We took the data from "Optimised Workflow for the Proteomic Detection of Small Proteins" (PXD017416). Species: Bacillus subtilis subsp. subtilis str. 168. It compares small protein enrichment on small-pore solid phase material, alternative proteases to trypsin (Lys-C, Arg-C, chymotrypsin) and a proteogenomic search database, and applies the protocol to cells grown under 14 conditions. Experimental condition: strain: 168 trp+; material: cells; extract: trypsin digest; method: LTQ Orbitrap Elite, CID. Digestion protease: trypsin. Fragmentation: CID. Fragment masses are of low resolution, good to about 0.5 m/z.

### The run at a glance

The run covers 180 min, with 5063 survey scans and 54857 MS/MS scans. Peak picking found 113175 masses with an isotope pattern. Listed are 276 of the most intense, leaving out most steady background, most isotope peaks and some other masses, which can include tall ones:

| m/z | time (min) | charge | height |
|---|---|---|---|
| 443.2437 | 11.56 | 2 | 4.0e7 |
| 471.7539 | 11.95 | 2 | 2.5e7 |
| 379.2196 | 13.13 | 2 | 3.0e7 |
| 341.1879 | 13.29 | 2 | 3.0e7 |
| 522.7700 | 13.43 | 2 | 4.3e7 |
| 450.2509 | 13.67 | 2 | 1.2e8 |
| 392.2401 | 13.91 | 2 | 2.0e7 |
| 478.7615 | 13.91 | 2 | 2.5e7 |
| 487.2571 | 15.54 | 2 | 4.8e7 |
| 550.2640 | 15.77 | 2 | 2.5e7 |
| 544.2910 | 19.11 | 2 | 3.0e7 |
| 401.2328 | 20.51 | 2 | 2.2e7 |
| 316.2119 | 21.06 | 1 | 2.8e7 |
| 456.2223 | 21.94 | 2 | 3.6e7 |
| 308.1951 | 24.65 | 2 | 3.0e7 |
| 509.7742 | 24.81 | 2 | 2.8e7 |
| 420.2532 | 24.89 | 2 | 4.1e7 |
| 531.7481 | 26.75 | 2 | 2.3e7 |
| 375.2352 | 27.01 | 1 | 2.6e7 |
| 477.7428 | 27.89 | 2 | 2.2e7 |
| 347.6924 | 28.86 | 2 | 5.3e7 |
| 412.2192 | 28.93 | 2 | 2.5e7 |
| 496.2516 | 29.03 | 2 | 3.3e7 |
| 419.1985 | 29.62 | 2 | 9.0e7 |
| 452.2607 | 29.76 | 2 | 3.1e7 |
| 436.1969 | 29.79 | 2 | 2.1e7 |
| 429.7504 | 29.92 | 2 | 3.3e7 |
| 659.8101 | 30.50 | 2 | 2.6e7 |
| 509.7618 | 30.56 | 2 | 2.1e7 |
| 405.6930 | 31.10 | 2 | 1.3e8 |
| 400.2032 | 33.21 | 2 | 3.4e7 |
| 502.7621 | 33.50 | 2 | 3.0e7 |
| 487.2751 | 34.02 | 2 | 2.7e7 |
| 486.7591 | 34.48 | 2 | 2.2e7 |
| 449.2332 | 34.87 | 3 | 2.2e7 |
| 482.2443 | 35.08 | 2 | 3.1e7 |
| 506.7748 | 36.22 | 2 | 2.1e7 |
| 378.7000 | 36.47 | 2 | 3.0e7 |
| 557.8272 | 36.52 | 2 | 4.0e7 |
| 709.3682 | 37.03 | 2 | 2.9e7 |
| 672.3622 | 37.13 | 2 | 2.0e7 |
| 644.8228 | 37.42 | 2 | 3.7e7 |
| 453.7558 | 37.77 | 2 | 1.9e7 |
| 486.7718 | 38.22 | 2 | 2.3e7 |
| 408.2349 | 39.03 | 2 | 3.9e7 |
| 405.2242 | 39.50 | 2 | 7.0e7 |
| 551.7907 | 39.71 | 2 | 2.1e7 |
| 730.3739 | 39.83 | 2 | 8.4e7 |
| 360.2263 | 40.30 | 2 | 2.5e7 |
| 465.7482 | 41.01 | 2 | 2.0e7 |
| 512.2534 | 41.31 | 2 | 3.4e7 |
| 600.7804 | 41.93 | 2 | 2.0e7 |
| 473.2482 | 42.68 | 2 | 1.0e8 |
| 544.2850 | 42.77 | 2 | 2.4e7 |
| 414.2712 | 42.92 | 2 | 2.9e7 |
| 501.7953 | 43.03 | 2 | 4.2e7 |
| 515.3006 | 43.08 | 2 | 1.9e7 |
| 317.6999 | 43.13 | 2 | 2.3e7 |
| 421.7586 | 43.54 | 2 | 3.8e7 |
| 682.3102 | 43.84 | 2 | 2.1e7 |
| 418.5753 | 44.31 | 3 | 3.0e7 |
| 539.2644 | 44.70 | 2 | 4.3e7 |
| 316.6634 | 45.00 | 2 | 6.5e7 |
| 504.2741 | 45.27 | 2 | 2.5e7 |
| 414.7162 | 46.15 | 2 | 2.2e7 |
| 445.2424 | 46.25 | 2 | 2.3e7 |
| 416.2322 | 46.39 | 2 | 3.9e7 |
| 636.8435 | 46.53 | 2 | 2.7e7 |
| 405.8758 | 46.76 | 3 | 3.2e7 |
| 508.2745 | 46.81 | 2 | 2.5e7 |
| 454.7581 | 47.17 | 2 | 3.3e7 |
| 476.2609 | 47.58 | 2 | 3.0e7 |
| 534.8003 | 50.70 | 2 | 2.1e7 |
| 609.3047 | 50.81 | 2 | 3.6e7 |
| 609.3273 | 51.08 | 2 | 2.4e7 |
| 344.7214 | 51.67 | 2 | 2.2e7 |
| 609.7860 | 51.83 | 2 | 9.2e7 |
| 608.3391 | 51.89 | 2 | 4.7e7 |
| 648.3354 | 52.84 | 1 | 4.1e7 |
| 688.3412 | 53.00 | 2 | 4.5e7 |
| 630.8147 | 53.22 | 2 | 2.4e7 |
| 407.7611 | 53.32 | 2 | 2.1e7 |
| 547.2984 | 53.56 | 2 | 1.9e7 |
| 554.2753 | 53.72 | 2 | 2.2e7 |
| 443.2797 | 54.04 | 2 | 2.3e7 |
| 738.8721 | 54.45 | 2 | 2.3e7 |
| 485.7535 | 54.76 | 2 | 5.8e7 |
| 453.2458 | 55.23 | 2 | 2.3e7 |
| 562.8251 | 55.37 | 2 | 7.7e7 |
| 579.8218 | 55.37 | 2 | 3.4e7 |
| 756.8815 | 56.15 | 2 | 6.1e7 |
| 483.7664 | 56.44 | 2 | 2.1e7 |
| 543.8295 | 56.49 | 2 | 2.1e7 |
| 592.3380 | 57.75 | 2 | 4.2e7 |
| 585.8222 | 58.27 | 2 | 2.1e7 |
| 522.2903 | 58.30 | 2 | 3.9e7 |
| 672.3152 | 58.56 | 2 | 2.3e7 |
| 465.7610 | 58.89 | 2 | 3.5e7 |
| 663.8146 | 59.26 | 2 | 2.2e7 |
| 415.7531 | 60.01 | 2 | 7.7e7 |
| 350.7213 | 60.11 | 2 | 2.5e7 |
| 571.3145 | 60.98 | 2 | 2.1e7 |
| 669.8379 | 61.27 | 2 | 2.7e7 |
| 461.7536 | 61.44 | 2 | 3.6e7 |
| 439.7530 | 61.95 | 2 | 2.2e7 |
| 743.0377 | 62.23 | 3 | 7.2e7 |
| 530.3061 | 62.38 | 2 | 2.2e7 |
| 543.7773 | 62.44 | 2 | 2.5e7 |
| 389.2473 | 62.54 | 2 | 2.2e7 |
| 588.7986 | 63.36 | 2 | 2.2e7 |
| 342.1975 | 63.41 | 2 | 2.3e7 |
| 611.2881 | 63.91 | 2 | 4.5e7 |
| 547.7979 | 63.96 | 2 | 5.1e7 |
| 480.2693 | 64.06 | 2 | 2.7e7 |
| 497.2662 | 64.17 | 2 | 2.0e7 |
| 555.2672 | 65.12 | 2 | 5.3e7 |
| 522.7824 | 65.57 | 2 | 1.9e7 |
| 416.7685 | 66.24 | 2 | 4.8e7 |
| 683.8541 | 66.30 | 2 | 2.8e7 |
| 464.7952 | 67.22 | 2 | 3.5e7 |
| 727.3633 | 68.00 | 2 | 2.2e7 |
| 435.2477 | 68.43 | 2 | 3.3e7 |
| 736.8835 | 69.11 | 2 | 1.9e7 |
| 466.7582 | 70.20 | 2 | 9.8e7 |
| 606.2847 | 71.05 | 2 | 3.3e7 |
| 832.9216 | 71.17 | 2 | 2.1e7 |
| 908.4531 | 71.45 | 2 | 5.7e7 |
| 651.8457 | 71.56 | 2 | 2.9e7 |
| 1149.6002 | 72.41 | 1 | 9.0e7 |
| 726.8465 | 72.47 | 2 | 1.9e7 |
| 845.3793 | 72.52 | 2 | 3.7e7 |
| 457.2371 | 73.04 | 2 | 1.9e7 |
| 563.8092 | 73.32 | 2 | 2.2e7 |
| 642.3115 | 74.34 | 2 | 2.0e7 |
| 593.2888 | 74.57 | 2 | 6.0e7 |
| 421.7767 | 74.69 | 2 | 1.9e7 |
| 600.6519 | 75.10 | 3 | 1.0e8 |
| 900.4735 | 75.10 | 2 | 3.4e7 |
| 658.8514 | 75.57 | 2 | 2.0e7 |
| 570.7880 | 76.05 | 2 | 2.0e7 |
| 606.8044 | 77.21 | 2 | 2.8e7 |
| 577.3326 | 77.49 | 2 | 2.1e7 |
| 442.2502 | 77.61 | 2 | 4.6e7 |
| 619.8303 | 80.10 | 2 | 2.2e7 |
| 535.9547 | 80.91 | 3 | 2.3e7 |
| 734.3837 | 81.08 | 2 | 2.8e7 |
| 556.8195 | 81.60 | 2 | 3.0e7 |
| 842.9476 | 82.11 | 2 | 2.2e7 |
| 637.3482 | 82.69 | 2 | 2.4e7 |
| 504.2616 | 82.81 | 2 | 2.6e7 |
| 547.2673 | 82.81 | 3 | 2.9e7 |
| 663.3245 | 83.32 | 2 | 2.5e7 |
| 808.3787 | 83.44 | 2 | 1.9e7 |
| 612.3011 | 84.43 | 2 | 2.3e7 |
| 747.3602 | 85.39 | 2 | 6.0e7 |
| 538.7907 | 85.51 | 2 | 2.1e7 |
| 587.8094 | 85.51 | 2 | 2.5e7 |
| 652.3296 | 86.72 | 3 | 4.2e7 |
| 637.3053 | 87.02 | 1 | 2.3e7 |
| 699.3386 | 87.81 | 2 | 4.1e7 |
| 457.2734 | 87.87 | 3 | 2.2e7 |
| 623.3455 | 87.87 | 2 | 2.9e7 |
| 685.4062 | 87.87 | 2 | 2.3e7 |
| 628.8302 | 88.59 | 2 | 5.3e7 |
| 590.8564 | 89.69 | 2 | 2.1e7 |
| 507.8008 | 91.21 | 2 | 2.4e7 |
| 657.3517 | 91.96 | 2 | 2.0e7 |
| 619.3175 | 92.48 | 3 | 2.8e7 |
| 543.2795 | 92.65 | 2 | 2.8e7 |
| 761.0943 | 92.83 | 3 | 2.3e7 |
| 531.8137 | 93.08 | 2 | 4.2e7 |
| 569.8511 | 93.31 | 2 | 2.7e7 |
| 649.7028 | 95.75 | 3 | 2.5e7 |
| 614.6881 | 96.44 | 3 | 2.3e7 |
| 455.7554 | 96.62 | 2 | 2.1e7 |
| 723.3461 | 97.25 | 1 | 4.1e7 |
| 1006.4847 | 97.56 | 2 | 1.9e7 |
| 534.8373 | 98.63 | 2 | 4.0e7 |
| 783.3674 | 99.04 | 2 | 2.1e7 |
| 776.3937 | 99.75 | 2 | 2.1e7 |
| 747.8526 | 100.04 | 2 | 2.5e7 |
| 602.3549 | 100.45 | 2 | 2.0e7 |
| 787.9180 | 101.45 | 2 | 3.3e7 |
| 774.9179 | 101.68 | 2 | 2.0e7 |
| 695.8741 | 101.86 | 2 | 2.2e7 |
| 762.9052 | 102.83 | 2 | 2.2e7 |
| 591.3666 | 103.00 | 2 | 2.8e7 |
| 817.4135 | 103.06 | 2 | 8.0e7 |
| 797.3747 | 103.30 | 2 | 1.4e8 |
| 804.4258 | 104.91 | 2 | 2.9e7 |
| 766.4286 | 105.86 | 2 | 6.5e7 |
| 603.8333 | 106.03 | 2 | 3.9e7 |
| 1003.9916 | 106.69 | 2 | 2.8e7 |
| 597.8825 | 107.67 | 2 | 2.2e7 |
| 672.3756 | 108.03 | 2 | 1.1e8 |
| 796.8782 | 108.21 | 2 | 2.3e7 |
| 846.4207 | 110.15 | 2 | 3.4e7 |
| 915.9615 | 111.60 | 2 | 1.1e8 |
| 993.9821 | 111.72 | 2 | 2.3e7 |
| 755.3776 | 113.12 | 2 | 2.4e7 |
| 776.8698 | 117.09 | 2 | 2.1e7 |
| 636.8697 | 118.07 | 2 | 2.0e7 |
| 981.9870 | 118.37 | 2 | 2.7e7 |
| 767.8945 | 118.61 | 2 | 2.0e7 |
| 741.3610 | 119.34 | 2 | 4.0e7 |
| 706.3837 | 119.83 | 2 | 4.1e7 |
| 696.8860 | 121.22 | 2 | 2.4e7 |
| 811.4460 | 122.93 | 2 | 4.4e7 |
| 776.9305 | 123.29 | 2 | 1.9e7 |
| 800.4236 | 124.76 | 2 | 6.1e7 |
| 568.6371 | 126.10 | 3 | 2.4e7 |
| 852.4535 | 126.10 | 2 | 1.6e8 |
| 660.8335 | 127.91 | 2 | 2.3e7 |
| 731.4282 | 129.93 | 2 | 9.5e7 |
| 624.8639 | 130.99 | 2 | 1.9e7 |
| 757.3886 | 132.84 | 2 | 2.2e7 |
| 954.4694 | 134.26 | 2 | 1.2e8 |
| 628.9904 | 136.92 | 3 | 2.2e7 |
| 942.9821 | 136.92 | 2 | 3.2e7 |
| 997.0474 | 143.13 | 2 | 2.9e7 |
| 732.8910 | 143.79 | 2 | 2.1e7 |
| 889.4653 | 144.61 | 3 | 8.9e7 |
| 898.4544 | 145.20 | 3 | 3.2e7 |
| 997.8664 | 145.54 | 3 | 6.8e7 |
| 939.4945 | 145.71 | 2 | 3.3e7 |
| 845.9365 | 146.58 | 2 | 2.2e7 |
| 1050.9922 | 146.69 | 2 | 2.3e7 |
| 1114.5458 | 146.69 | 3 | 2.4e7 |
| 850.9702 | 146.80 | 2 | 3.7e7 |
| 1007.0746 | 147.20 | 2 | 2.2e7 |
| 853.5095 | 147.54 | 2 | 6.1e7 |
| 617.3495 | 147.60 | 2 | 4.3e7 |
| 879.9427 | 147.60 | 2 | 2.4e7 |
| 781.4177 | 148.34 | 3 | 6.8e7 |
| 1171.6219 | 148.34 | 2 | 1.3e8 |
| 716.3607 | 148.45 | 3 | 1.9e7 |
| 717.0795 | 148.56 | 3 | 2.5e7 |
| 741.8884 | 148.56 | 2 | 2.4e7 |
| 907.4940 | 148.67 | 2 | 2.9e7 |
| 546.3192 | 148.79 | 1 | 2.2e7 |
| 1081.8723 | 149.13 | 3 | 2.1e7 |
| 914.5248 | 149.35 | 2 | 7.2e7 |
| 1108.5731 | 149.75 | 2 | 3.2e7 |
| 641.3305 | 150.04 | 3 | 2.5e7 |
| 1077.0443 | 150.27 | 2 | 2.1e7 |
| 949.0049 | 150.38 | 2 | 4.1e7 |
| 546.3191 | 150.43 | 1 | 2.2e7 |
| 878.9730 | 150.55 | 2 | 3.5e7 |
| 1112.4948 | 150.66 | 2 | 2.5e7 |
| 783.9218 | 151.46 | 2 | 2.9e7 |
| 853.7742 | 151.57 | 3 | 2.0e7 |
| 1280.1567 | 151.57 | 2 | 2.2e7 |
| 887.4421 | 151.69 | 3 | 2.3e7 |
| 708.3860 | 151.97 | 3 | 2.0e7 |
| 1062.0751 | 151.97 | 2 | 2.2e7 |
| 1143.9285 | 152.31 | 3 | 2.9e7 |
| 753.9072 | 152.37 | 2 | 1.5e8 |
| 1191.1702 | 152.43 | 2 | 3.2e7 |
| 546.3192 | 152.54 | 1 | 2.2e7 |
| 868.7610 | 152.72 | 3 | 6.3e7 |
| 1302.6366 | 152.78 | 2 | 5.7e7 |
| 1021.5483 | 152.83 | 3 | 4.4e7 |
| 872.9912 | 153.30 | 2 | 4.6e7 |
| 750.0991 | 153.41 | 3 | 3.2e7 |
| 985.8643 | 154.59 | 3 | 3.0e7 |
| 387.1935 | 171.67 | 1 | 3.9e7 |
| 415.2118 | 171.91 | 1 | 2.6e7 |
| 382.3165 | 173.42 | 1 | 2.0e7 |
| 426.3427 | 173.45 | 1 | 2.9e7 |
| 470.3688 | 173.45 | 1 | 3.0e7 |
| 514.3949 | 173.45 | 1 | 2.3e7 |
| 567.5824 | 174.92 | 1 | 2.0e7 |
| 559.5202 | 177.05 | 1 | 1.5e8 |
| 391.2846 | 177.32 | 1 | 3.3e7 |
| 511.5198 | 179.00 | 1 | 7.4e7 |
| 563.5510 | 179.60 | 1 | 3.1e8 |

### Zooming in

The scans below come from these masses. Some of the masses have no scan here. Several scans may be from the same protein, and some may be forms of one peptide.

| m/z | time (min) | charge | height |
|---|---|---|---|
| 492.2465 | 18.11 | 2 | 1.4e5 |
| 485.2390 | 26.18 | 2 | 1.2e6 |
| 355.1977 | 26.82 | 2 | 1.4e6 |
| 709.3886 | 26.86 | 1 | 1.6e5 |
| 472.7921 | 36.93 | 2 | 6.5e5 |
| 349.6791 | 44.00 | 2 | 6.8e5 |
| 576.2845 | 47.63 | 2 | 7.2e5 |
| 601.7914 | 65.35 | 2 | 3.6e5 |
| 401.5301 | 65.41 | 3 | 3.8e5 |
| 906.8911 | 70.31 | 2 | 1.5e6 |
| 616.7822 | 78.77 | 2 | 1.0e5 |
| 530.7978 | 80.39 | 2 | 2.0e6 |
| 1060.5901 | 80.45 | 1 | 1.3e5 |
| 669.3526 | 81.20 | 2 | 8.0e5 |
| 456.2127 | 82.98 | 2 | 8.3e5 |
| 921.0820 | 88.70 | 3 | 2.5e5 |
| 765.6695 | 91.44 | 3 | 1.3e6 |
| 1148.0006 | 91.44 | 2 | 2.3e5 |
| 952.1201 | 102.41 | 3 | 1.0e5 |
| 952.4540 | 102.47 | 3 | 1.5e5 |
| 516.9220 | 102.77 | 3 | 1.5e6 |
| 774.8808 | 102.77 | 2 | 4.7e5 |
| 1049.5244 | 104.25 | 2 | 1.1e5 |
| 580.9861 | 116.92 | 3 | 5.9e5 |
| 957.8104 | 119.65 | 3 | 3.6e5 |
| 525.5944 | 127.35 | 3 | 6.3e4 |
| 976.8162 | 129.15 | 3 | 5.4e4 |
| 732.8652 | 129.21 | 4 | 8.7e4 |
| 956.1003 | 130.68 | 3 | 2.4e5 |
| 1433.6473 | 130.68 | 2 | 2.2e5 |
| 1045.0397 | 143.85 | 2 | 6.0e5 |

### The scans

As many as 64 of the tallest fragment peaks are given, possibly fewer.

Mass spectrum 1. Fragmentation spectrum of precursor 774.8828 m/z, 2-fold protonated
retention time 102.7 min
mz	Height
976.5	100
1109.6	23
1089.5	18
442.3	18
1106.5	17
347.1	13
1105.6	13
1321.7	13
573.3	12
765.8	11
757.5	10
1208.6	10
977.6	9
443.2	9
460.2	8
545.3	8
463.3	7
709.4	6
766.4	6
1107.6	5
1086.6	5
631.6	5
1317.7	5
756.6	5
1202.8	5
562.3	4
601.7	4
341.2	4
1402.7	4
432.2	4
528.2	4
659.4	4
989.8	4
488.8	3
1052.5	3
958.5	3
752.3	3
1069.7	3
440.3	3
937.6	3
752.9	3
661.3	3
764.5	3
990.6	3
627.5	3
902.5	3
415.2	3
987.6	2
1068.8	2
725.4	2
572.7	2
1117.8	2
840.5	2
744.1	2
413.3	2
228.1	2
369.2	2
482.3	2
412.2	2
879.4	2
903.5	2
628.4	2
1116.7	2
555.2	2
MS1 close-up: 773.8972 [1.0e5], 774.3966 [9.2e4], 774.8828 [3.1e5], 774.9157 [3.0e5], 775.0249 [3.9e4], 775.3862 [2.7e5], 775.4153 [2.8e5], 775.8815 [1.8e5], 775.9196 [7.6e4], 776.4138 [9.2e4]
Candidates:
  C(cam)ADLLPDHFSFVK - 99%
Labelled peaks: 347.1 b3, 432.2 a4, 440.3 y7^2, 442.3 b4-18, 460.2 b4, 463.3 y4-17, 488.8 y8^2, 555.2 b5-18, 573.3 b5, 627.5 y5, 659.4 y11^2, 764.5 y6, 765.8 prec-18^2, 879.4 y7, 958.5 y8-18, 976.5 y8, 977.6 y8 iso1, 1052.5 b9-17, 1089.5 y9, 1202.8 y10, 1317.7 y11, 1402.7 b12

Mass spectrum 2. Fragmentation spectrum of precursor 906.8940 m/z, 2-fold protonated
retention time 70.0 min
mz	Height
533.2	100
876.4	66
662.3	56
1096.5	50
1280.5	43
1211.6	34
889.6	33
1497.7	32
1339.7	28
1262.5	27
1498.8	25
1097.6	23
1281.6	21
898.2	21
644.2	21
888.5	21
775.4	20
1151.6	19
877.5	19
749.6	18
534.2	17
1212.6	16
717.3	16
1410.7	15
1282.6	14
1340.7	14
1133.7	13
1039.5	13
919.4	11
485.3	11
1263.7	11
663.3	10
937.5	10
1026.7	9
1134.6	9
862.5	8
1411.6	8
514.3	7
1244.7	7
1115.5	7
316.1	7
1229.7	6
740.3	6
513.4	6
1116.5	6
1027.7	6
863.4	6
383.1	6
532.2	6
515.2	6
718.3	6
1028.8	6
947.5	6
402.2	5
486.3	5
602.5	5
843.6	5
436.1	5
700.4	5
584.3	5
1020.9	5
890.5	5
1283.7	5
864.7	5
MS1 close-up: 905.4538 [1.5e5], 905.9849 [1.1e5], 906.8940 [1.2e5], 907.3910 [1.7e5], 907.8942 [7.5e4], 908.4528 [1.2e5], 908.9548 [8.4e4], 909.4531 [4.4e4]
Candidates:
  WESAGADGYTIEPC(cam)EK - 99%
Labelled peaks: 316.1 b2, 436.1 y3, 533.2 y4, 534.2 y4 iso1, 584.3 b6-18, 662.3 y5, 663.3 y5 iso1, 717.3 b7, 718.3 b7 iso1, 740.3 y14-18^2, 749.6 y14^2, 775.4 y6, 876.4 y7, 877.5 y7 iso1, 898.2 prec-18^2, 919.4 b9-18, 937.5 b9, 1039.5 y8, 1096.5 y9, 1097.6 y9 iso1, 1151.6 b11, 1211.6 y10, 1212.6 y10 iso1, 1262.5 b12-18, 1280.5 b12, 1281.6 b12 iso1, 1339.7 y12, 1340.7 y12 iso1, 1410.7 y13, 1411.6 y13 iso1, 1497.7 y14, 1498.8 y14 iso1

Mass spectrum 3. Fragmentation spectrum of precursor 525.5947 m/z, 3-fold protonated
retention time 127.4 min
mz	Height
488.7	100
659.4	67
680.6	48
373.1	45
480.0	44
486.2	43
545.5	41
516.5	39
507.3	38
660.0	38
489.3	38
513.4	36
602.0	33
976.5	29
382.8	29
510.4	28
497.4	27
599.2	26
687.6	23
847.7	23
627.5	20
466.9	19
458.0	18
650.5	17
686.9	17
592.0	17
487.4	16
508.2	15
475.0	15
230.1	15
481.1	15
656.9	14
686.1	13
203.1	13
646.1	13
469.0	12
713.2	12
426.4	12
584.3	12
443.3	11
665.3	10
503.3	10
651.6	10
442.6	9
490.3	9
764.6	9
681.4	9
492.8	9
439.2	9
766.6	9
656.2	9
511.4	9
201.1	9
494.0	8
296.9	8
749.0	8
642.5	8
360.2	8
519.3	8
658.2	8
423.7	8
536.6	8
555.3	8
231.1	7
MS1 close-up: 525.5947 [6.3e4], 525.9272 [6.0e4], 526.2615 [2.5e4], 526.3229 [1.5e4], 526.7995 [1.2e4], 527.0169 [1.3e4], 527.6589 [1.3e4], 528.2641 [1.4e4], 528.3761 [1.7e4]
Compared with scan 1, the neutral mass is about 26.01 Da heavier. The peaks in common include that scan's y5, y8, y8^2 and y11^2. Shifted by that mass: that scan's b3 to 373.1, b4 to 486.2, b5 to 599.2.
Candidates:
  (+26)-C(cam)ADLLPDHFSFVK - 85%
  something unlisted - 15%
Labelled peaks: 230.1 a2, 373.1 b3, 382.8 y6^2, 475.0 b8^2, 480.0 y4 or y8-18^2, 486.2 b4, 488.7 y8^2, 545.5 y9^2, 592.0 b10^2, 599.2 b5, 602.0 y10^2, 627.5 y5, 659.4 y11^2, 665.3 b11^2, 976.5 y8

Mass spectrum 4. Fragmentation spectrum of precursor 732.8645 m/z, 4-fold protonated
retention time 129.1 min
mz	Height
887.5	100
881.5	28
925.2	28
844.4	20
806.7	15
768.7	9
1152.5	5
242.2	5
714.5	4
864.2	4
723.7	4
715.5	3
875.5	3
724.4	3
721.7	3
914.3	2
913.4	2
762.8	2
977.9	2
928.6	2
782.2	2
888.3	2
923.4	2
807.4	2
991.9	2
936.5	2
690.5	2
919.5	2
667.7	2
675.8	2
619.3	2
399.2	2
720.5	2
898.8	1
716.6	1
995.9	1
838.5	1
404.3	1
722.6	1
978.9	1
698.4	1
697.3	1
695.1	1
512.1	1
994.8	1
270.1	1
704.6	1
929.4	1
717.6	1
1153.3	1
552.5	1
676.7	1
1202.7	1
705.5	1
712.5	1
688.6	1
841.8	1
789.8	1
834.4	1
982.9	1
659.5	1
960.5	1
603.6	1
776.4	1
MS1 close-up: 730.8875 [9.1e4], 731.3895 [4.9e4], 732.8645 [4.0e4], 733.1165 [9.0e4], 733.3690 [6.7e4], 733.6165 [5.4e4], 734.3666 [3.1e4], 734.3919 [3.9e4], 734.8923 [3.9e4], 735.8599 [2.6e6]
Candidates:
  (cam)-VLEINPNHEVFQTLQDAFEQDKEK - 85%
  something unlisted - 15%
Labelled peaks: 242.2 a2, 768.7 y19^3, 806.7 y20^3, 844.4 y21^3, 864.2 y14^2, 881.5 y22-18^3 or y22-17^3, 887.5 y22^3, 913.4 y15^2, 925.2 y23^3, 977.9 y16^2, 1152.5 y19^2

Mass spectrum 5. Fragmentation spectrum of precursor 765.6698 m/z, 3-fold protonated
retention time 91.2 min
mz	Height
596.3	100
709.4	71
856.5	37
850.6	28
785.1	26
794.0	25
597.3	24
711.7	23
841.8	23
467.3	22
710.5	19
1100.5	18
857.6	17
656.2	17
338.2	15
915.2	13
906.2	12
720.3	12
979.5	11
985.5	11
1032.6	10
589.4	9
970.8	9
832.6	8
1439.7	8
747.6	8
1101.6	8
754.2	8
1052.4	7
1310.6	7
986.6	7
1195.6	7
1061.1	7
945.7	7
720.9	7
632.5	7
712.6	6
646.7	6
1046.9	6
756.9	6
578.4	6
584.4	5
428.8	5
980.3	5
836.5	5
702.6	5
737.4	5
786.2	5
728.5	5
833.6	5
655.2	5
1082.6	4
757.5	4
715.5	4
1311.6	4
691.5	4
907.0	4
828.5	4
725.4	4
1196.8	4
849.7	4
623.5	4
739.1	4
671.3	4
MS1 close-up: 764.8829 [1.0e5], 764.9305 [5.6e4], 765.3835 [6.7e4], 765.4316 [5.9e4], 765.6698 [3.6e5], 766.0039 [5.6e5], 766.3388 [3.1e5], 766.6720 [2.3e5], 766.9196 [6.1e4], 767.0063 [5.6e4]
Candidates:
  IKENTEDDSYDEFLEEYR - 99%
Labelled peaks: 338.2 y2, 428.8 y6^2, 467.3 y3, 589.4 b10-18^2, 596.3 y4, 597.3 y4 iso1, 623.5 y9-18^2, 632.5 y9^2, 656.2 b11^2, 709.4 y5, 710.5 y5 iso1, 715.5 b6, 720.3 b12^2, 785.1 b13-18^2, 794.0 b13^2, 850.6 b14^2, 856.5 y6, 857.6 y6 iso1, 906.2 y14^2 or b15-18^2, 915.2 b15^2, 979.5 b16^2, 985.5 y7, 986.6 y7 iso1, 1032.6 b9, 1061.1 b17^2, 1100.5 y8, 1101.6 y8 iso1, 1195.6 b10, 1196.8 b10 iso1, 1310.6 b11, 1311.6 b11 iso1, 1439.7 b12

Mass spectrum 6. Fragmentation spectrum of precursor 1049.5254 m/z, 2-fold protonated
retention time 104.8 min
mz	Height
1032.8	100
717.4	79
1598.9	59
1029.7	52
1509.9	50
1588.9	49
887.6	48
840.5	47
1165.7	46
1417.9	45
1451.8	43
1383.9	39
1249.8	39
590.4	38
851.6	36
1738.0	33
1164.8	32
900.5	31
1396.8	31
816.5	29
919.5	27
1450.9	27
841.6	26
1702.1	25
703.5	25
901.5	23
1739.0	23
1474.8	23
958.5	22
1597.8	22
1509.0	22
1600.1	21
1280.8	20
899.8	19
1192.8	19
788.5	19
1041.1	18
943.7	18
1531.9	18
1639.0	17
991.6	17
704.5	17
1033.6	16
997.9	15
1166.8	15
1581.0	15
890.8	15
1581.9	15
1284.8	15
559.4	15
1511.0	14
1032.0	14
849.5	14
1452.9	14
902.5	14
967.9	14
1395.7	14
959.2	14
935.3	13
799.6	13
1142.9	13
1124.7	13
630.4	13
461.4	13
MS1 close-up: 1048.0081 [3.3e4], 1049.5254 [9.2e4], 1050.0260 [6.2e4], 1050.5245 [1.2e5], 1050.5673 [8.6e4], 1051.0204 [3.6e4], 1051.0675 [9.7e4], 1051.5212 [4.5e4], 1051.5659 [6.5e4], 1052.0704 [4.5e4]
Candidates:
  WNTVFGNDNPIHIEVGTGK - 90%
Labelled peaks: 461.4 y5, 590.4 y6, 630.4 b5-18, 703.5 y7, 799.6 y15^2, 840.5 y8, 841.6 y8 iso1, 899.8 y17^2, 1164.8 y11, 1395.7 b12, 1450.9 y14, 1509.0 b13, 1597.8 y15

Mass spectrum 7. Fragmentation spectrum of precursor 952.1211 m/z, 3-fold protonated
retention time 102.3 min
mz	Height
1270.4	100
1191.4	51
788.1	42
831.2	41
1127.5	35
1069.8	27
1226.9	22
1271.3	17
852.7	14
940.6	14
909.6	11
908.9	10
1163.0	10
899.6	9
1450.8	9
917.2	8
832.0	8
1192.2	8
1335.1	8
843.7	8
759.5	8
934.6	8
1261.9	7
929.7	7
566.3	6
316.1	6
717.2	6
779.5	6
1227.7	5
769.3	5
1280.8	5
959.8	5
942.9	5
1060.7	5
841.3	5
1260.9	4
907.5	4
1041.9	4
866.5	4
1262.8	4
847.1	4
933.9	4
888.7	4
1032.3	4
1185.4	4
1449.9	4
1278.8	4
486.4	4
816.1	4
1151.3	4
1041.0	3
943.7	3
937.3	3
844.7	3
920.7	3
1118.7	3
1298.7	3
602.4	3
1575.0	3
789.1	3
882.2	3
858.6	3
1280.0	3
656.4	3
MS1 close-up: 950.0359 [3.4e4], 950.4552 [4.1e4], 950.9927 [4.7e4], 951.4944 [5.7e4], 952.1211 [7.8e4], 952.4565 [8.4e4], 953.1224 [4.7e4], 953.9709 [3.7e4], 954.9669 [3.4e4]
Relative to scan 2, this peptide measures about 1041.57 Da heavier. Shared peaks include scan 2's b2, b7, b9 and b11. Moved by the same mass, divided by the ion's charge: scan 2's y4 to 1575.0 (y14 here), y14^2 to 1270.4 (y24^2 here).
Candidates:
  WESAGADGYTIEPC(cam)EKDSVGTDIILK - 99%
Labelled peaks: 316.1 b2, 486.4 y4, 602.4 b6, 717.2 b7, 759.5 y7, 788.1 y14^2, 843.7 y15-18^2, 852.7 y15^2, 858.6 y8, 908.9 y16^2, 937.3 b9, 959.8 y17^2, 1041.0 y18^2, 1069.8 y19^2, 1127.5 b21^2 or y20^2, 1151.3 b11, 1163.0 y21^2, 1191.4 y22^2, 1226.9 y23^2, 1270.4 y24^2, 1335.1 y25^2, 1575.0 y14

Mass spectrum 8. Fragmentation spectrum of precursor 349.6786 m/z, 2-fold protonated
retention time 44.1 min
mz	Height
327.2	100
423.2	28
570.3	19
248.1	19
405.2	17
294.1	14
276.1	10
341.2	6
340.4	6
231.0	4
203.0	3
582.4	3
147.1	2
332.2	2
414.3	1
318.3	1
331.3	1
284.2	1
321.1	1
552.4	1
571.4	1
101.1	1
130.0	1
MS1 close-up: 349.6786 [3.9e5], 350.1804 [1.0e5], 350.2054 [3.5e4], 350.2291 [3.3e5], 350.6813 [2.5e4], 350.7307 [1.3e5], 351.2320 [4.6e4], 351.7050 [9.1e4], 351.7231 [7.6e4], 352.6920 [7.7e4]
Candidates: unassigned

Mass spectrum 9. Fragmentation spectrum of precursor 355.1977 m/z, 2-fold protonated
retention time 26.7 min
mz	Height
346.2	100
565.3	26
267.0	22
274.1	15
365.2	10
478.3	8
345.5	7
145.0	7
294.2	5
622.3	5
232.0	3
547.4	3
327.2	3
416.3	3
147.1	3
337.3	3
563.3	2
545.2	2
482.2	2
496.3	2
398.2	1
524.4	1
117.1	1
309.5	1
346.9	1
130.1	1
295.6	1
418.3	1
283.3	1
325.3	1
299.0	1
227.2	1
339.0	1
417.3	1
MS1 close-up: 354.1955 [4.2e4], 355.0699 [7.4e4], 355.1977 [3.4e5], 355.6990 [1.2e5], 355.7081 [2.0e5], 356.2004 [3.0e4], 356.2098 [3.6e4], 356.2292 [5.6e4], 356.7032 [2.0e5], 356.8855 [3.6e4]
Candidates:
  SGSLAFK - 99%
Labelled peaks: 145.0 b2, 147.1 y1, 232.0 b3, 274.1 y5-18^2, 294.2 y2, 327.2 b4-18, 346.2 prec-18^2, 365.2 y3, 416.3 b5, 417.3 b5 iso1, 478.3 y4, 545.2 b6-18, 547.4 y5-18, 563.3 b6, 565.3 y5, 622.3 y6

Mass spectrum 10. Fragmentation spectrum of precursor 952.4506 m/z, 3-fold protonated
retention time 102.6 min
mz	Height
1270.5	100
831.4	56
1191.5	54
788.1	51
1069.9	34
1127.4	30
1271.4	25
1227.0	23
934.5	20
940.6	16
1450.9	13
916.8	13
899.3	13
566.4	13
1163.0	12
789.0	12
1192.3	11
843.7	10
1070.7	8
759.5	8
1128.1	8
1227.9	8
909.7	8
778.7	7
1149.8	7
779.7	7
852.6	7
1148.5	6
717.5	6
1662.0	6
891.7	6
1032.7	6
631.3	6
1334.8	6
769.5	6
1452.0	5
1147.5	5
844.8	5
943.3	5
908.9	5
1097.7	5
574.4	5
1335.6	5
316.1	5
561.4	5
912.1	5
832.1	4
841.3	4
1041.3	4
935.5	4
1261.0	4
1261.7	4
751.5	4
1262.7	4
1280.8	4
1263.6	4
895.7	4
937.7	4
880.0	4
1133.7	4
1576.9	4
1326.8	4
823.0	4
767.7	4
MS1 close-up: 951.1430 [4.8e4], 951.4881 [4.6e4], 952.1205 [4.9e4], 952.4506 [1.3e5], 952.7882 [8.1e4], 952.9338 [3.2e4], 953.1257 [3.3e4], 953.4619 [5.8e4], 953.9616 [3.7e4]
Candidates:
  WESAGADGYTIEPC(cam)EKDSVGTDIILK via the M+1 peak - 99%
Labelled peaks: 316.1 b2, 759.5 y7, 788.1 y14^2, 843.7 y15-18^2, 852.6 y15^2, 908.9 y16^2, 1041.3 y18^2, 1069.9 y19^2, 1127.4 y20^2 or b21^2, 1163.0 y21^2, 1191.5 y22^2, 1227.0 y23^2, 1270.5 y24^2, 1334.8 y25^2

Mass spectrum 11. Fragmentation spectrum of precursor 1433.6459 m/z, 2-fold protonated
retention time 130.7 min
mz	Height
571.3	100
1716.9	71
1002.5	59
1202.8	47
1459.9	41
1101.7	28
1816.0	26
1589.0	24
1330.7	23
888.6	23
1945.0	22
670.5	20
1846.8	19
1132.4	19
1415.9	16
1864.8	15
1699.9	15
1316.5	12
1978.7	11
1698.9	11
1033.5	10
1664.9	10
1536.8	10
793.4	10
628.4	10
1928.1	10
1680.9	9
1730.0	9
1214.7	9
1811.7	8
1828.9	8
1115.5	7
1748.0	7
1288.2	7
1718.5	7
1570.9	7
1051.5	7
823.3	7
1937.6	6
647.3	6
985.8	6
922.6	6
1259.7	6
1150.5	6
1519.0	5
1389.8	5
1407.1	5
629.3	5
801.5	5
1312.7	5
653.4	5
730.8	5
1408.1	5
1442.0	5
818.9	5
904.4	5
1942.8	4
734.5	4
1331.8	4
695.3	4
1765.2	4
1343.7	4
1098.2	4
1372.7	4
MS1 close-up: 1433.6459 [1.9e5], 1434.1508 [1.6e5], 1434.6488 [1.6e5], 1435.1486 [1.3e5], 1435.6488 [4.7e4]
Candidates:
  EGSENEFEEVQEEQTVNSMVPIWR - 99%
Labelled peaks: 571.3 y4, 628.4 b6-18, 653.4 y5-17, 670.5 y5, 793.4 b7, 801.5 y6, 888.6 y7, 904.4 b8-18, 922.6 b8, 1002.5 y8, 1033.5 b9-18, 1051.5 b9, 1101.7 y9, 1132.4 b10-18, 1150.5 b10, 1202.8 y10, 1288.2 y21-18^2, 1312.7 y11-18, 1330.7 y11, 1331.8 y11 iso1, 1459.9 y12, 1536.8 b13, 1570.9 y13-18, 1589.0 y13, 1664.9 b14, 1698.9 y14-18, 1699.9 y14-17, 1716.9 y14, 1816.0 y15, 1846.8 b16-18, 1864.8 b16, 1928.1 y16-17, 1945.0 y16

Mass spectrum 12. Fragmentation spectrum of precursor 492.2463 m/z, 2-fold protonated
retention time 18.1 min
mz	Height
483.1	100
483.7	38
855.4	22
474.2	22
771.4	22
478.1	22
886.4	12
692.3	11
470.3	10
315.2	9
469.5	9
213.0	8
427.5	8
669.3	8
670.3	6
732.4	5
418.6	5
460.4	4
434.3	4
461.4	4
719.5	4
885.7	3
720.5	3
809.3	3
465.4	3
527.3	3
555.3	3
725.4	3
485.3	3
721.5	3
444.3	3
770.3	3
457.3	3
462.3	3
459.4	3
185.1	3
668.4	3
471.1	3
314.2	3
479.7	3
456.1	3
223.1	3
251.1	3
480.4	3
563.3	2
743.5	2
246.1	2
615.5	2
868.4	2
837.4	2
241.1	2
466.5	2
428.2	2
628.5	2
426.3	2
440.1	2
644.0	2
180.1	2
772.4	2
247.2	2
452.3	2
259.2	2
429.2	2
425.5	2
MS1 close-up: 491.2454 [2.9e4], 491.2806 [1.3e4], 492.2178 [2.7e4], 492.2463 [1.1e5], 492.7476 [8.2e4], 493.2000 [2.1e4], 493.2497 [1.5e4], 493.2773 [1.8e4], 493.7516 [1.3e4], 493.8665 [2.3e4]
Candidates:
  KYEEVMGK - 95%
Labelled peaks: 434.3 y4, 483.1 prec-18^2, 563.3 y5, 692.3 y6, 855.4 y7

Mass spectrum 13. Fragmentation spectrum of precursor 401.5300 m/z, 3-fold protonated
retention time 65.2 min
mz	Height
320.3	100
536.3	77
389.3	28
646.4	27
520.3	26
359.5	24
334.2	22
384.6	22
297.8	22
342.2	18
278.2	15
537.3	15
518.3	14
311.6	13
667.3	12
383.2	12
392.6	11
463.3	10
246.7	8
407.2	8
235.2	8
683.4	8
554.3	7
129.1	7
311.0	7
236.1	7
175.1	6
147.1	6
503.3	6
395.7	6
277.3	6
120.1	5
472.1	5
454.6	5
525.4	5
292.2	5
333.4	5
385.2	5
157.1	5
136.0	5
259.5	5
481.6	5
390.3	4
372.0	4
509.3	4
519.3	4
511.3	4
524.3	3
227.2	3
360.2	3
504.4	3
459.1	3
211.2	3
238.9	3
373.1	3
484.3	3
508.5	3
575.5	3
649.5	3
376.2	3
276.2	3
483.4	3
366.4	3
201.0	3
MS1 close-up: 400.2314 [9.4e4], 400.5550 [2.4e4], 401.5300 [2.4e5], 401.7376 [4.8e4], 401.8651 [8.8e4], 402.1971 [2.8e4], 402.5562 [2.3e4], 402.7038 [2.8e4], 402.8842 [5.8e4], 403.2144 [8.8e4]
Candidates:
  YKDLFEEMK - 99%
Labelled peaks: 120.1 immonium F, 129.1 y1-18, 147.1 y1, 278.2 y2, 292.2 b2, 334.2 b5^2, 342.2 y5^2, 463.3 b7^2, 518.3 y4-18, 519.3 y4-18 iso1, 520.3 b4 or y8^2, 536.3 y4, 537.3 y4 iso1, 667.3 b5, 683.4 y5

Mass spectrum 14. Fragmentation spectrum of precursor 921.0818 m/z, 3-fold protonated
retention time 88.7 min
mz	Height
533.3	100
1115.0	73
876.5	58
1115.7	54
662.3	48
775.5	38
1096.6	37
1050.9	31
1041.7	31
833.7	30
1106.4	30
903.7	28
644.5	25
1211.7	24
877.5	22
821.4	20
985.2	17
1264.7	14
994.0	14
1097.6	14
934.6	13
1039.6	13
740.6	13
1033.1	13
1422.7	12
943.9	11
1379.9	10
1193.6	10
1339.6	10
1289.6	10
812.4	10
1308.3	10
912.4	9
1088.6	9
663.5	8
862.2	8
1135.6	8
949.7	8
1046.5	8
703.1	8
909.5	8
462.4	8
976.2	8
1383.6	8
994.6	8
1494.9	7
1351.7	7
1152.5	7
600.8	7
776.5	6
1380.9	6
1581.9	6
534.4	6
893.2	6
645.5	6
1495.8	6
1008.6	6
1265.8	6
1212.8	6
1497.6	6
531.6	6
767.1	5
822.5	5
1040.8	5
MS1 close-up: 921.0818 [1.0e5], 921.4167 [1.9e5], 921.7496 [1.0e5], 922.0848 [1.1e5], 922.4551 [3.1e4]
Compared with scan 2, the neutral mass is about 948.45 Da heavier. The peaks in common include that scan's y5, y6, y7, y8, y9, y10, y12 and y14. Moved by the same mass: that scan's b2 to 1264.7 (b11 here).
Candidates:
  ALGSEEAYKWESAGADGYTIEPC(cam)EK - 99%
Labelled peaks: 533.3 y4, 534.4 y4 iso1, 662.3 y5, 663.5 y5 iso1, 703.1 b13-18^2, 740.6 b14^2 or y14-18^2, 767.1 b15-18^2, 775.5 y6, 776.5 y6 iso1, 821.4 b8, 822.5 b8 iso1, 833.7 b16^2, 862.2 b17^2, 876.5 y7, 877.5 y7 iso1, 934.6 b18-18^2, 943.9 b18^2, 985.2 b19-18^2, 994.0 b19^2, 1039.6 y8, 1040.8 y8 iso1, 1041.7 b20-18^2, 1050.9 b20^2, 1096.6 y9, 1097.6 y9 iso1, 1115.0 b21^2, 1135.6 b10, 1152.5 y20^2, 1193.6 y10-18, 1211.7 y10, 1212.8 y10 iso1, 1264.7 b11, 1265.8 b11 iso1, 1308.3 b24^2, 1339.6 y12, 1351.7 b12, 1422.7 b13, 1497.6 y14

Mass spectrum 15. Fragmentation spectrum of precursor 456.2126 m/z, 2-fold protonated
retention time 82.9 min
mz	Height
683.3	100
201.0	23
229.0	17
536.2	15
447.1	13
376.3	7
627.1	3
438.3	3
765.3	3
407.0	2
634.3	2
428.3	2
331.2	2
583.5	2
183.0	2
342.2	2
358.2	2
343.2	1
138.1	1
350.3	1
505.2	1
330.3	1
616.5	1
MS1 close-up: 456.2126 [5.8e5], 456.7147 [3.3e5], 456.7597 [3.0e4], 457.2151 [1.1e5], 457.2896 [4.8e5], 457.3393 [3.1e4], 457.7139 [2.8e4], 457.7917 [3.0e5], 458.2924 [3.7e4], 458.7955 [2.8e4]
Compared with scan 13, the neutral mass is about 291.16 Da lighter. Recurring here: scan 13's y4 and y5. Moved by the same mass: scan 13's b5 to 376.3 (b3 here).
Candidates:
  DLFEEMK - 99%
Labelled peaks: 201.0 a2, 229.0 b2, 358.2 b3-18, 376.3 b3, 407.0 y3, 447.1 prec-18^2, 505.2 b4, 536.2 y4, 634.3 b5, 683.3 y5, 765.3 b6

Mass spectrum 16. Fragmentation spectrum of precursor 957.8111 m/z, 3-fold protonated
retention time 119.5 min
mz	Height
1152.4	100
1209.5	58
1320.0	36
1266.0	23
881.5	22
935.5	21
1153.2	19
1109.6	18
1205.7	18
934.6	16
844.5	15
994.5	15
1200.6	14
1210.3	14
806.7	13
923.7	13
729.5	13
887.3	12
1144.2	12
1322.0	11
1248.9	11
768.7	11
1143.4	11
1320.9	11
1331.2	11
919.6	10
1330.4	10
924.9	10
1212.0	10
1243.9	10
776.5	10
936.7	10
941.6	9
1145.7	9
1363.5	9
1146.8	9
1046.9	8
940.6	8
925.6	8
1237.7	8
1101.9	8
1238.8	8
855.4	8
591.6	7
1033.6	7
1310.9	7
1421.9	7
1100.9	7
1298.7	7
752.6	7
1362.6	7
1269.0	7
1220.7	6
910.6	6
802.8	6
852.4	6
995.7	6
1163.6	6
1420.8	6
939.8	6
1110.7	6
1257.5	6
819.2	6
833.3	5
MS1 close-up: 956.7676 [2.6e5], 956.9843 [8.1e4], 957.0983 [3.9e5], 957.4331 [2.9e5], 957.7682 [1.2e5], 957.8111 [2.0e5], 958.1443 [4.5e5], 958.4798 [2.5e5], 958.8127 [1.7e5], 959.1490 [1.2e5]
Compared with scan 4, the neutral mass is about 57.02 Da lighter. The peaks in common include scan 4's y19^2, y19^3, y20^3, y21^3 and y22^3.
Candidates:
  VLEINPNHEVFQTLQDAFEQDKEK - 99%
Labelled peaks: 768.7 y19^3, 776.5 y6, 806.7 y20^3, 844.5 y21^3, 887.3 y22^3, 923.7 y7, 939.8 b16^2, 994.5 y8, 995.7 y8 iso1, 1046.9 y17^2, 1109.6 y9, 1110.7 y9 iso1, 1145.7 b10, 1152.4 y19^2, 1209.5 y20^2, 1237.7 y10, 1238.8 y10 iso1, 1266.0 y21^2, 1298.7 b22^2, 1330.4 y22^2, 1363.5 b23^2, 1420.8 b12

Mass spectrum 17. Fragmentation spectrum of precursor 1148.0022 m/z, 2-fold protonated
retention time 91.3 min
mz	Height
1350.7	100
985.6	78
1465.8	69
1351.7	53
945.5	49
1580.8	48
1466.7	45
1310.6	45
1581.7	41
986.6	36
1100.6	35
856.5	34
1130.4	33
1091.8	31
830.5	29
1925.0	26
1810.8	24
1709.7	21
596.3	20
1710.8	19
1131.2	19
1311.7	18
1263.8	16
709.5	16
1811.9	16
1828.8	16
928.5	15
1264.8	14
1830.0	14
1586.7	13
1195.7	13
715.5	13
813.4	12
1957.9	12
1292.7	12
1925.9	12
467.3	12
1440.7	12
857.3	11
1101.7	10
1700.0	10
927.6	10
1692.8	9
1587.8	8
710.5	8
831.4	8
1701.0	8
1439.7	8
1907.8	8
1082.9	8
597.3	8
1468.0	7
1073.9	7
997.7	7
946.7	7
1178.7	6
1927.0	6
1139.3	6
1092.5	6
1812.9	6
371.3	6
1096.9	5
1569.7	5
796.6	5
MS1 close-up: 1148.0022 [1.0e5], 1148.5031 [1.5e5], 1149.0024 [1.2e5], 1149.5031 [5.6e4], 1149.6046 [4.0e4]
Same neutral mass as scan 5, at another charge and at about the same time. Recurring here: that scan's b10, b11, b12, y4, y5, y6, y7 and y8.
Candidates:
  IKENTEDDSYDEFLEEYR - 99%
Labelled peaks: 371.3 b3, 467.3 y3 or b4-18, 596.3 y4, 597.3 y4 iso1, 709.5 y5, 710.5 y5 iso1, 715.5 b6, 813.4 b7-17, 830.5 b7, 831.4 b7 iso1, 856.5 y6, 857.3 y6 iso1, 927.6 b8-18, 928.5 b8-17, 945.5 b8, 985.6 y7, 986.6 y7 iso1, 1091.8 y17^2, 1100.6 y8, 1101.7 y8 iso1, 1139.3 prec-18^2, 1178.7 b10-17, 1195.7 b10, 1263.8 y9, 1264.8 y9 iso1, 1292.7 b11-18, 1310.6 b11, 1311.7 b11 iso1, 1350.7 y10, 1351.7 y10 iso1, 1439.7 b12, 1465.8 y11, 1466.7 y11 iso1, 1569.7 b13-17, 1580.8 y12, 1581.7 y12 iso1, 1586.7 b13, 1587.8 b13 iso1, 1692.8 y13-17, 1709.7 y13, 1710.8 y13 iso1, 1810.8 y14, 1811.9 y14 iso1, 1828.8 b15, 1830.0 b15 iso1, 1907.8 y15-17, 1925.0 y15, 1925.9 y15 iso1, 1957.9 b16

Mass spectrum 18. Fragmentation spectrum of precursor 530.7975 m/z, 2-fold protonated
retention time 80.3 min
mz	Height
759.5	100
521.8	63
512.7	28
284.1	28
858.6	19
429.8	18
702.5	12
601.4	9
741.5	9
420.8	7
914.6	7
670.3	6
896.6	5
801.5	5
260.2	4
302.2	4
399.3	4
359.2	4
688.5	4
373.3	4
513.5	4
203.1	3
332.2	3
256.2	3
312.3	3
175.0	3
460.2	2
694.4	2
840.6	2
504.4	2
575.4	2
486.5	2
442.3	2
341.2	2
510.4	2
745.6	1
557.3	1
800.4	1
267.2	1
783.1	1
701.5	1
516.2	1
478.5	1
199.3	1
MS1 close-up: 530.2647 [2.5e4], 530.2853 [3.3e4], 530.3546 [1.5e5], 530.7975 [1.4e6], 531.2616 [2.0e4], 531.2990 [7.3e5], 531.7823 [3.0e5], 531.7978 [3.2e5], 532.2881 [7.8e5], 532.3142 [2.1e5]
Relative to scan 7, the neutral mass is about 1793.76 Da lighter. The peaks in common include that scan's y4, y7 and y8.
Candidates:
  DSVGTDIILK - 99%
Labelled peaks: 175.0 a2, 203.1 b2, 260.2 y2, 284.1 b3-18, 302.2 b3, 341.2 b4-18, 359.2 b4, 373.3 y3, 420.8 y8-18^2, 429.8 y8^2, 442.3 b5-18, 460.2 b5, 486.5 y4, 521.8 prec-18^2, 557.3 b6-18, 575.4 b6, 601.4 y5, 670.3 b7-18, 688.5 b7, 702.5 y6, 741.5 y7-18, 759.5 y7, 801.5 b8, 840.6 y8-18, 858.6 y8, 896.6 b9-18, 914.6 b9

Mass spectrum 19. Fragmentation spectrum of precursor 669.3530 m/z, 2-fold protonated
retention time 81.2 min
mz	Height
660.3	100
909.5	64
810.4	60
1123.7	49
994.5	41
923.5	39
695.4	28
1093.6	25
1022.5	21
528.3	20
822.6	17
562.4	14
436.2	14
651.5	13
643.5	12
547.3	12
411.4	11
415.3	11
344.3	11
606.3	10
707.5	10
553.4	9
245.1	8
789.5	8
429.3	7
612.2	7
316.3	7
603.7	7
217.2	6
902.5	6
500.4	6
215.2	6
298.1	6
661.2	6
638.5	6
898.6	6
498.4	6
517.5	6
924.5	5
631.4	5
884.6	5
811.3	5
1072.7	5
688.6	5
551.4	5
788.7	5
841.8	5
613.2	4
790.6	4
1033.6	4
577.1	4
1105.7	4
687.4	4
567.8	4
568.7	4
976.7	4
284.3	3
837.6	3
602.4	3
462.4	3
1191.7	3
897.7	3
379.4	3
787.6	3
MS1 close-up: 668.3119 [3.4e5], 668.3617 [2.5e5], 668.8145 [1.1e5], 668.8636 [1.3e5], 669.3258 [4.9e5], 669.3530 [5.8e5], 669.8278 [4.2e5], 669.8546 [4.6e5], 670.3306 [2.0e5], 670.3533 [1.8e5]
Candidates:
  TLTISDTGIGMTK - 99%
Labelled peaks: 215.2 b2, 316.3 b3, 379.4 y3, 411.4 b4-18, 429.3 b4, 436.2 y4, 498.4 b5-18, 553.4 y11-18^2, 562.4 y11^2, 606.3 y6, 631.4 b6, 660.3 prec-18^2, 707.5 y7, 789.5 b8, 790.6 b8 iso1, 822.6 y8, 884.6 b9-18, 902.5 b9, 909.5 y9, 1022.5 y10, 1072.7 b11-18, 1123.7 y11, 1191.7 b12

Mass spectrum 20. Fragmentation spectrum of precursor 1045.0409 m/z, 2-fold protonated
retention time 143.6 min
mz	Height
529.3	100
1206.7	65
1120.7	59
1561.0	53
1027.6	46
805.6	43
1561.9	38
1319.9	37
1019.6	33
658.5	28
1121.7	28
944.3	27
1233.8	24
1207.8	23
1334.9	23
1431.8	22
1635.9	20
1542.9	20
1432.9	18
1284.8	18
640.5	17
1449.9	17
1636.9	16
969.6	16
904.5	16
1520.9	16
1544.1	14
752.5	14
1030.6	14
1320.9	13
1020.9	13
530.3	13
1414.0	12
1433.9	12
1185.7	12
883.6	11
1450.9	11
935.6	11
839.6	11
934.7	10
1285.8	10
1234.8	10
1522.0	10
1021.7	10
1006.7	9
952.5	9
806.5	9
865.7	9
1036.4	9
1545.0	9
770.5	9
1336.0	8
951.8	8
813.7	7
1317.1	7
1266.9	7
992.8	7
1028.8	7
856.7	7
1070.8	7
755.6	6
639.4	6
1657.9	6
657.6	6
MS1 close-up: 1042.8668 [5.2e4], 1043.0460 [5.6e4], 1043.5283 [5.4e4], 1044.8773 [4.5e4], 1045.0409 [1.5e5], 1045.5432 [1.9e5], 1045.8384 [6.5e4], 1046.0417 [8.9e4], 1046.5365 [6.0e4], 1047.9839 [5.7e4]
Candidates:
  LLNIDADTLTDVFEPGEVK - 99%
Labelled peaks: 529.3 y5, 530.3 y5 iso1, 640.5 b6, 658.5 y6, 755.6 b7, 805.6 y7, 806.5 y7 iso1, 839.6 b8-17, 856.7 b8, 904.5 y8, 951.8 b9-18, 952.5 b9-17, 969.6 b9, 1019.6 y9, 1036.4 prec-18^2, 1070.8 b10, 1120.7 y10, 1121.7 y10 iso1, 1185.7 b11, 1233.8 y11, 1234.8 y11 iso1, 1266.9 b12-18, 1284.8 b12, 1285.8 b12 iso1, 1334.9 y12, 1336.0 y12 iso1, 1431.8 b13 or y13-18, 1449.9 y13, 1450.9 y13 iso1, 1520.9 y14, 1522.0 y14 iso1, 1542.9 b14-18, 1544.1 b14-18 iso1, 1561.0 b14, 1561.9 b14 iso1, 1635.9 y15, 1636.9 y15 iso1, 1657.9 b15

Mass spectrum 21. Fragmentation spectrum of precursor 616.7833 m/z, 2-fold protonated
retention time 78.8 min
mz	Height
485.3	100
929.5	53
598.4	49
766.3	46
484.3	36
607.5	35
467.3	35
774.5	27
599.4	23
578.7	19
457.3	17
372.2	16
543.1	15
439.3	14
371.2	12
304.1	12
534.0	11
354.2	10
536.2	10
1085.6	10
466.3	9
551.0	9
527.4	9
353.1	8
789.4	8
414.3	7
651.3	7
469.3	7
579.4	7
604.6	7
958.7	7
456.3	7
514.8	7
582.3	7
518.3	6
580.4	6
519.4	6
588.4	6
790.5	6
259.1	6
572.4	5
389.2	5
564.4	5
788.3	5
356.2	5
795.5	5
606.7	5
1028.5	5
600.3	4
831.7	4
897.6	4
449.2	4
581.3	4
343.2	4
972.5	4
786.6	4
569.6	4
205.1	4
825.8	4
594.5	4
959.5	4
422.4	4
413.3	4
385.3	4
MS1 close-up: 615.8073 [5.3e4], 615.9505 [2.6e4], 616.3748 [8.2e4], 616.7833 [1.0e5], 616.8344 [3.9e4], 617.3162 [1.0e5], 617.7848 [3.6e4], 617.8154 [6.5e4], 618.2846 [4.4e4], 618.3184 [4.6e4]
Candidates:
  FGVYN(deam)DFGANK - 99%
Labelled peaks: 205.1 b2, 304.1 b3, 371.2 y4-18, 372.2 y4-17, 389.2 y4, 439.3 a4, 449.2 b4-18, 467.3 b4, 514.8 y9^2, 518.3 y5-18, 536.2 y5, 543.1 y10^2, 564.4 b5-18, 582.3 b5, 607.5 prec-18^2, 651.3 y6, 766.3 y7, 929.5 y8, 972.5 b9, 1028.5 y9, 1085.6 y10

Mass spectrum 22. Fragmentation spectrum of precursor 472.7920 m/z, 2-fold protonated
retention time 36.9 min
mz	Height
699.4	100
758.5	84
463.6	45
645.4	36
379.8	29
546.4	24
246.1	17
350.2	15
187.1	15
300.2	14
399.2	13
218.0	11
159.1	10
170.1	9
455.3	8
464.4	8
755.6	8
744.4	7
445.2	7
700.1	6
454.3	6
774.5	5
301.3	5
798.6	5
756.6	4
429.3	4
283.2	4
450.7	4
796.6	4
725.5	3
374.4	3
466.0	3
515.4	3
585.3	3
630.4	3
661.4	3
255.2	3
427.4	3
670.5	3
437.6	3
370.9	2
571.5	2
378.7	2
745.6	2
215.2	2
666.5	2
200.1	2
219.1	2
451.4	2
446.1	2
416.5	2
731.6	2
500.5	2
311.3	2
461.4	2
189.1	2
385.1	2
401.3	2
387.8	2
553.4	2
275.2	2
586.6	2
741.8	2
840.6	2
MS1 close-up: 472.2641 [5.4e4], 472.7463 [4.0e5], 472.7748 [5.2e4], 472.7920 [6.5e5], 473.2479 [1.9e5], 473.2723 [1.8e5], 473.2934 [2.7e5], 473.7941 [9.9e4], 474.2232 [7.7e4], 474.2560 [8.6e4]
Candidates:
  SVIVTAVQK - 99%
Labelled peaks: 159.1 a2, 170.1 b2-17, 187.1 b2, 275.2 y2, 300.2 b3, 374.4 y3, 379.8 y7^2, 399.2 b4, 429.3 y8^2, 445.2 y4, 446.1 y4 iso1, 463.6 prec-18^2, 546.4 y5, 571.5 b6, 645.4 y6, 670.5 b7, 758.5 y7, 798.6 b8

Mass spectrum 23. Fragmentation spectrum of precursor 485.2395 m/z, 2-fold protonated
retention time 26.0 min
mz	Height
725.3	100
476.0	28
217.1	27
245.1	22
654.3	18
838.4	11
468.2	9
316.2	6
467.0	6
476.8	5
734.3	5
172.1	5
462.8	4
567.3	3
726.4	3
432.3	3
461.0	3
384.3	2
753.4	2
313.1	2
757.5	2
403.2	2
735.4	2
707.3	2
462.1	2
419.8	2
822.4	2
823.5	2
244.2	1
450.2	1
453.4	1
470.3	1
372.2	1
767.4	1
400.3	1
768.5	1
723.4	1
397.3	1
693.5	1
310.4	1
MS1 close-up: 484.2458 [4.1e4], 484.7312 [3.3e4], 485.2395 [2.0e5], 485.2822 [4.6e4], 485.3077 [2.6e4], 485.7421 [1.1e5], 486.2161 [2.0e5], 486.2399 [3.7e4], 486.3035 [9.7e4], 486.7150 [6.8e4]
Candidates:
  MLASYQEK - 99%
Labelled peaks: 217.1 a2, 245.1 b2, 316.2 b3, 403.2 b4, 476.0 prec-18^2, 567.3 y4, 654.3 y5, 725.3 y6, 726.4 y6 iso1, 838.4 y7

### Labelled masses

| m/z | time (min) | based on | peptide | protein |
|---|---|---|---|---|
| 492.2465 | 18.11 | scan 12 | KYEEVMGK | trmB |
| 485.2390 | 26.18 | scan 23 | MLASYQEK | htpG |
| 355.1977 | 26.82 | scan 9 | SGSLAFK | htpG |
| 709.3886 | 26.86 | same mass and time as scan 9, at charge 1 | SGSLAFK | htpG |
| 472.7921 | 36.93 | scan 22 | SVIVTAVQK | trmB |
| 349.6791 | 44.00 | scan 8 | no label | - |
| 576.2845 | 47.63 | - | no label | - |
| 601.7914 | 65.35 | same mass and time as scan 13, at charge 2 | YKDLFEEMK | htpG |
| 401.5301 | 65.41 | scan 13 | YKDLFEEMK | htpG |
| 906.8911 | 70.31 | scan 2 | WESAGADGYTIEPC(cam)EK | htpG |
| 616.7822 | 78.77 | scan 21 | FGVYN(deam)DFGANK | htpG |
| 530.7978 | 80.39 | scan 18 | DSVGTDIILK | htpG |
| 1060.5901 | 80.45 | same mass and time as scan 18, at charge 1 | DSVGTDIILK | htpG |
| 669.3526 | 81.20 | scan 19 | TLTISDTGIGMTK | htpG |
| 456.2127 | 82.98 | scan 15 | DLFEEMK | htpG |
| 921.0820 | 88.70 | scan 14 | ALGSEEAYKWESAGADGYTIEPC(cam)EK | htpG |
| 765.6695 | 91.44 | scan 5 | IKENTEDDSYDEFLEEYR | htpG |
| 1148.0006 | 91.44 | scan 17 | IKENTEDDSYDEFLEEYR | htpG |
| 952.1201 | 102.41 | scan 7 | WESAGADGYTIEPC(cam)EKDSVGTDIILK | htpG |
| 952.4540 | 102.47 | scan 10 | WESAGADGYTIEPC(cam)EKDSVGTDIILK via the M+1 peak | htpG |
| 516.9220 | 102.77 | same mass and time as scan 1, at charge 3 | C(cam)ADLLPDHFSFVK | htpG |
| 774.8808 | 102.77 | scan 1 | C(cam)ADLLPDHFSFVK | htpG |
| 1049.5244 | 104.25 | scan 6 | WNTVFGNDNPIHIEVGTGK | trmB |
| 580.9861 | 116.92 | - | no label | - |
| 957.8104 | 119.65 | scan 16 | VLEINPNHEVFQTLQDAFEQDKEK | htpG |
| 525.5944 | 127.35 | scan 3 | (+26)-C(cam)ADLLPDHFSFVK | htpG |
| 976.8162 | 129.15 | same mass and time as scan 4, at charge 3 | (cam)-VLEINPNHEVFQTLQDAFEQDKEK | htpG |
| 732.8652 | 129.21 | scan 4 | (cam)-VLEINPNHEVFQTLQDAFEQDKEK | htpG |
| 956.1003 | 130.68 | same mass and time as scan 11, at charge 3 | EGSENEFEEVQEEQTVNSMVPIWR | htpG |
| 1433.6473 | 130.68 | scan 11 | EGSENEFEEVQEEQTVNSMVPIWR | htpG |
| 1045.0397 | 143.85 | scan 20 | LLNIDADTLTDVFEPGEVK | trmB |

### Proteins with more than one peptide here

- Scans 1, 2, 3, 4, 5, 7, 9, 10, 11, 13, 14, 15, 16, 17, 18, 19, 21 and 23: 14 peptides of Chaperone protein HtpG (htpG, P46208). These scans cover residues 72-84, 97-103, 138-190, 217-240, 315-327, 389-399, 474-481, 509-517 and 568-591 of its 626 residues.
- Scans 6, 12, 20 and 22: 4 peptides of tRNA (guanine-N(7)-)-methyltransferase (trmB, O34522). These scans cover residues 31-49, 73-81, 92-110 and 138-145 of its 213 residues.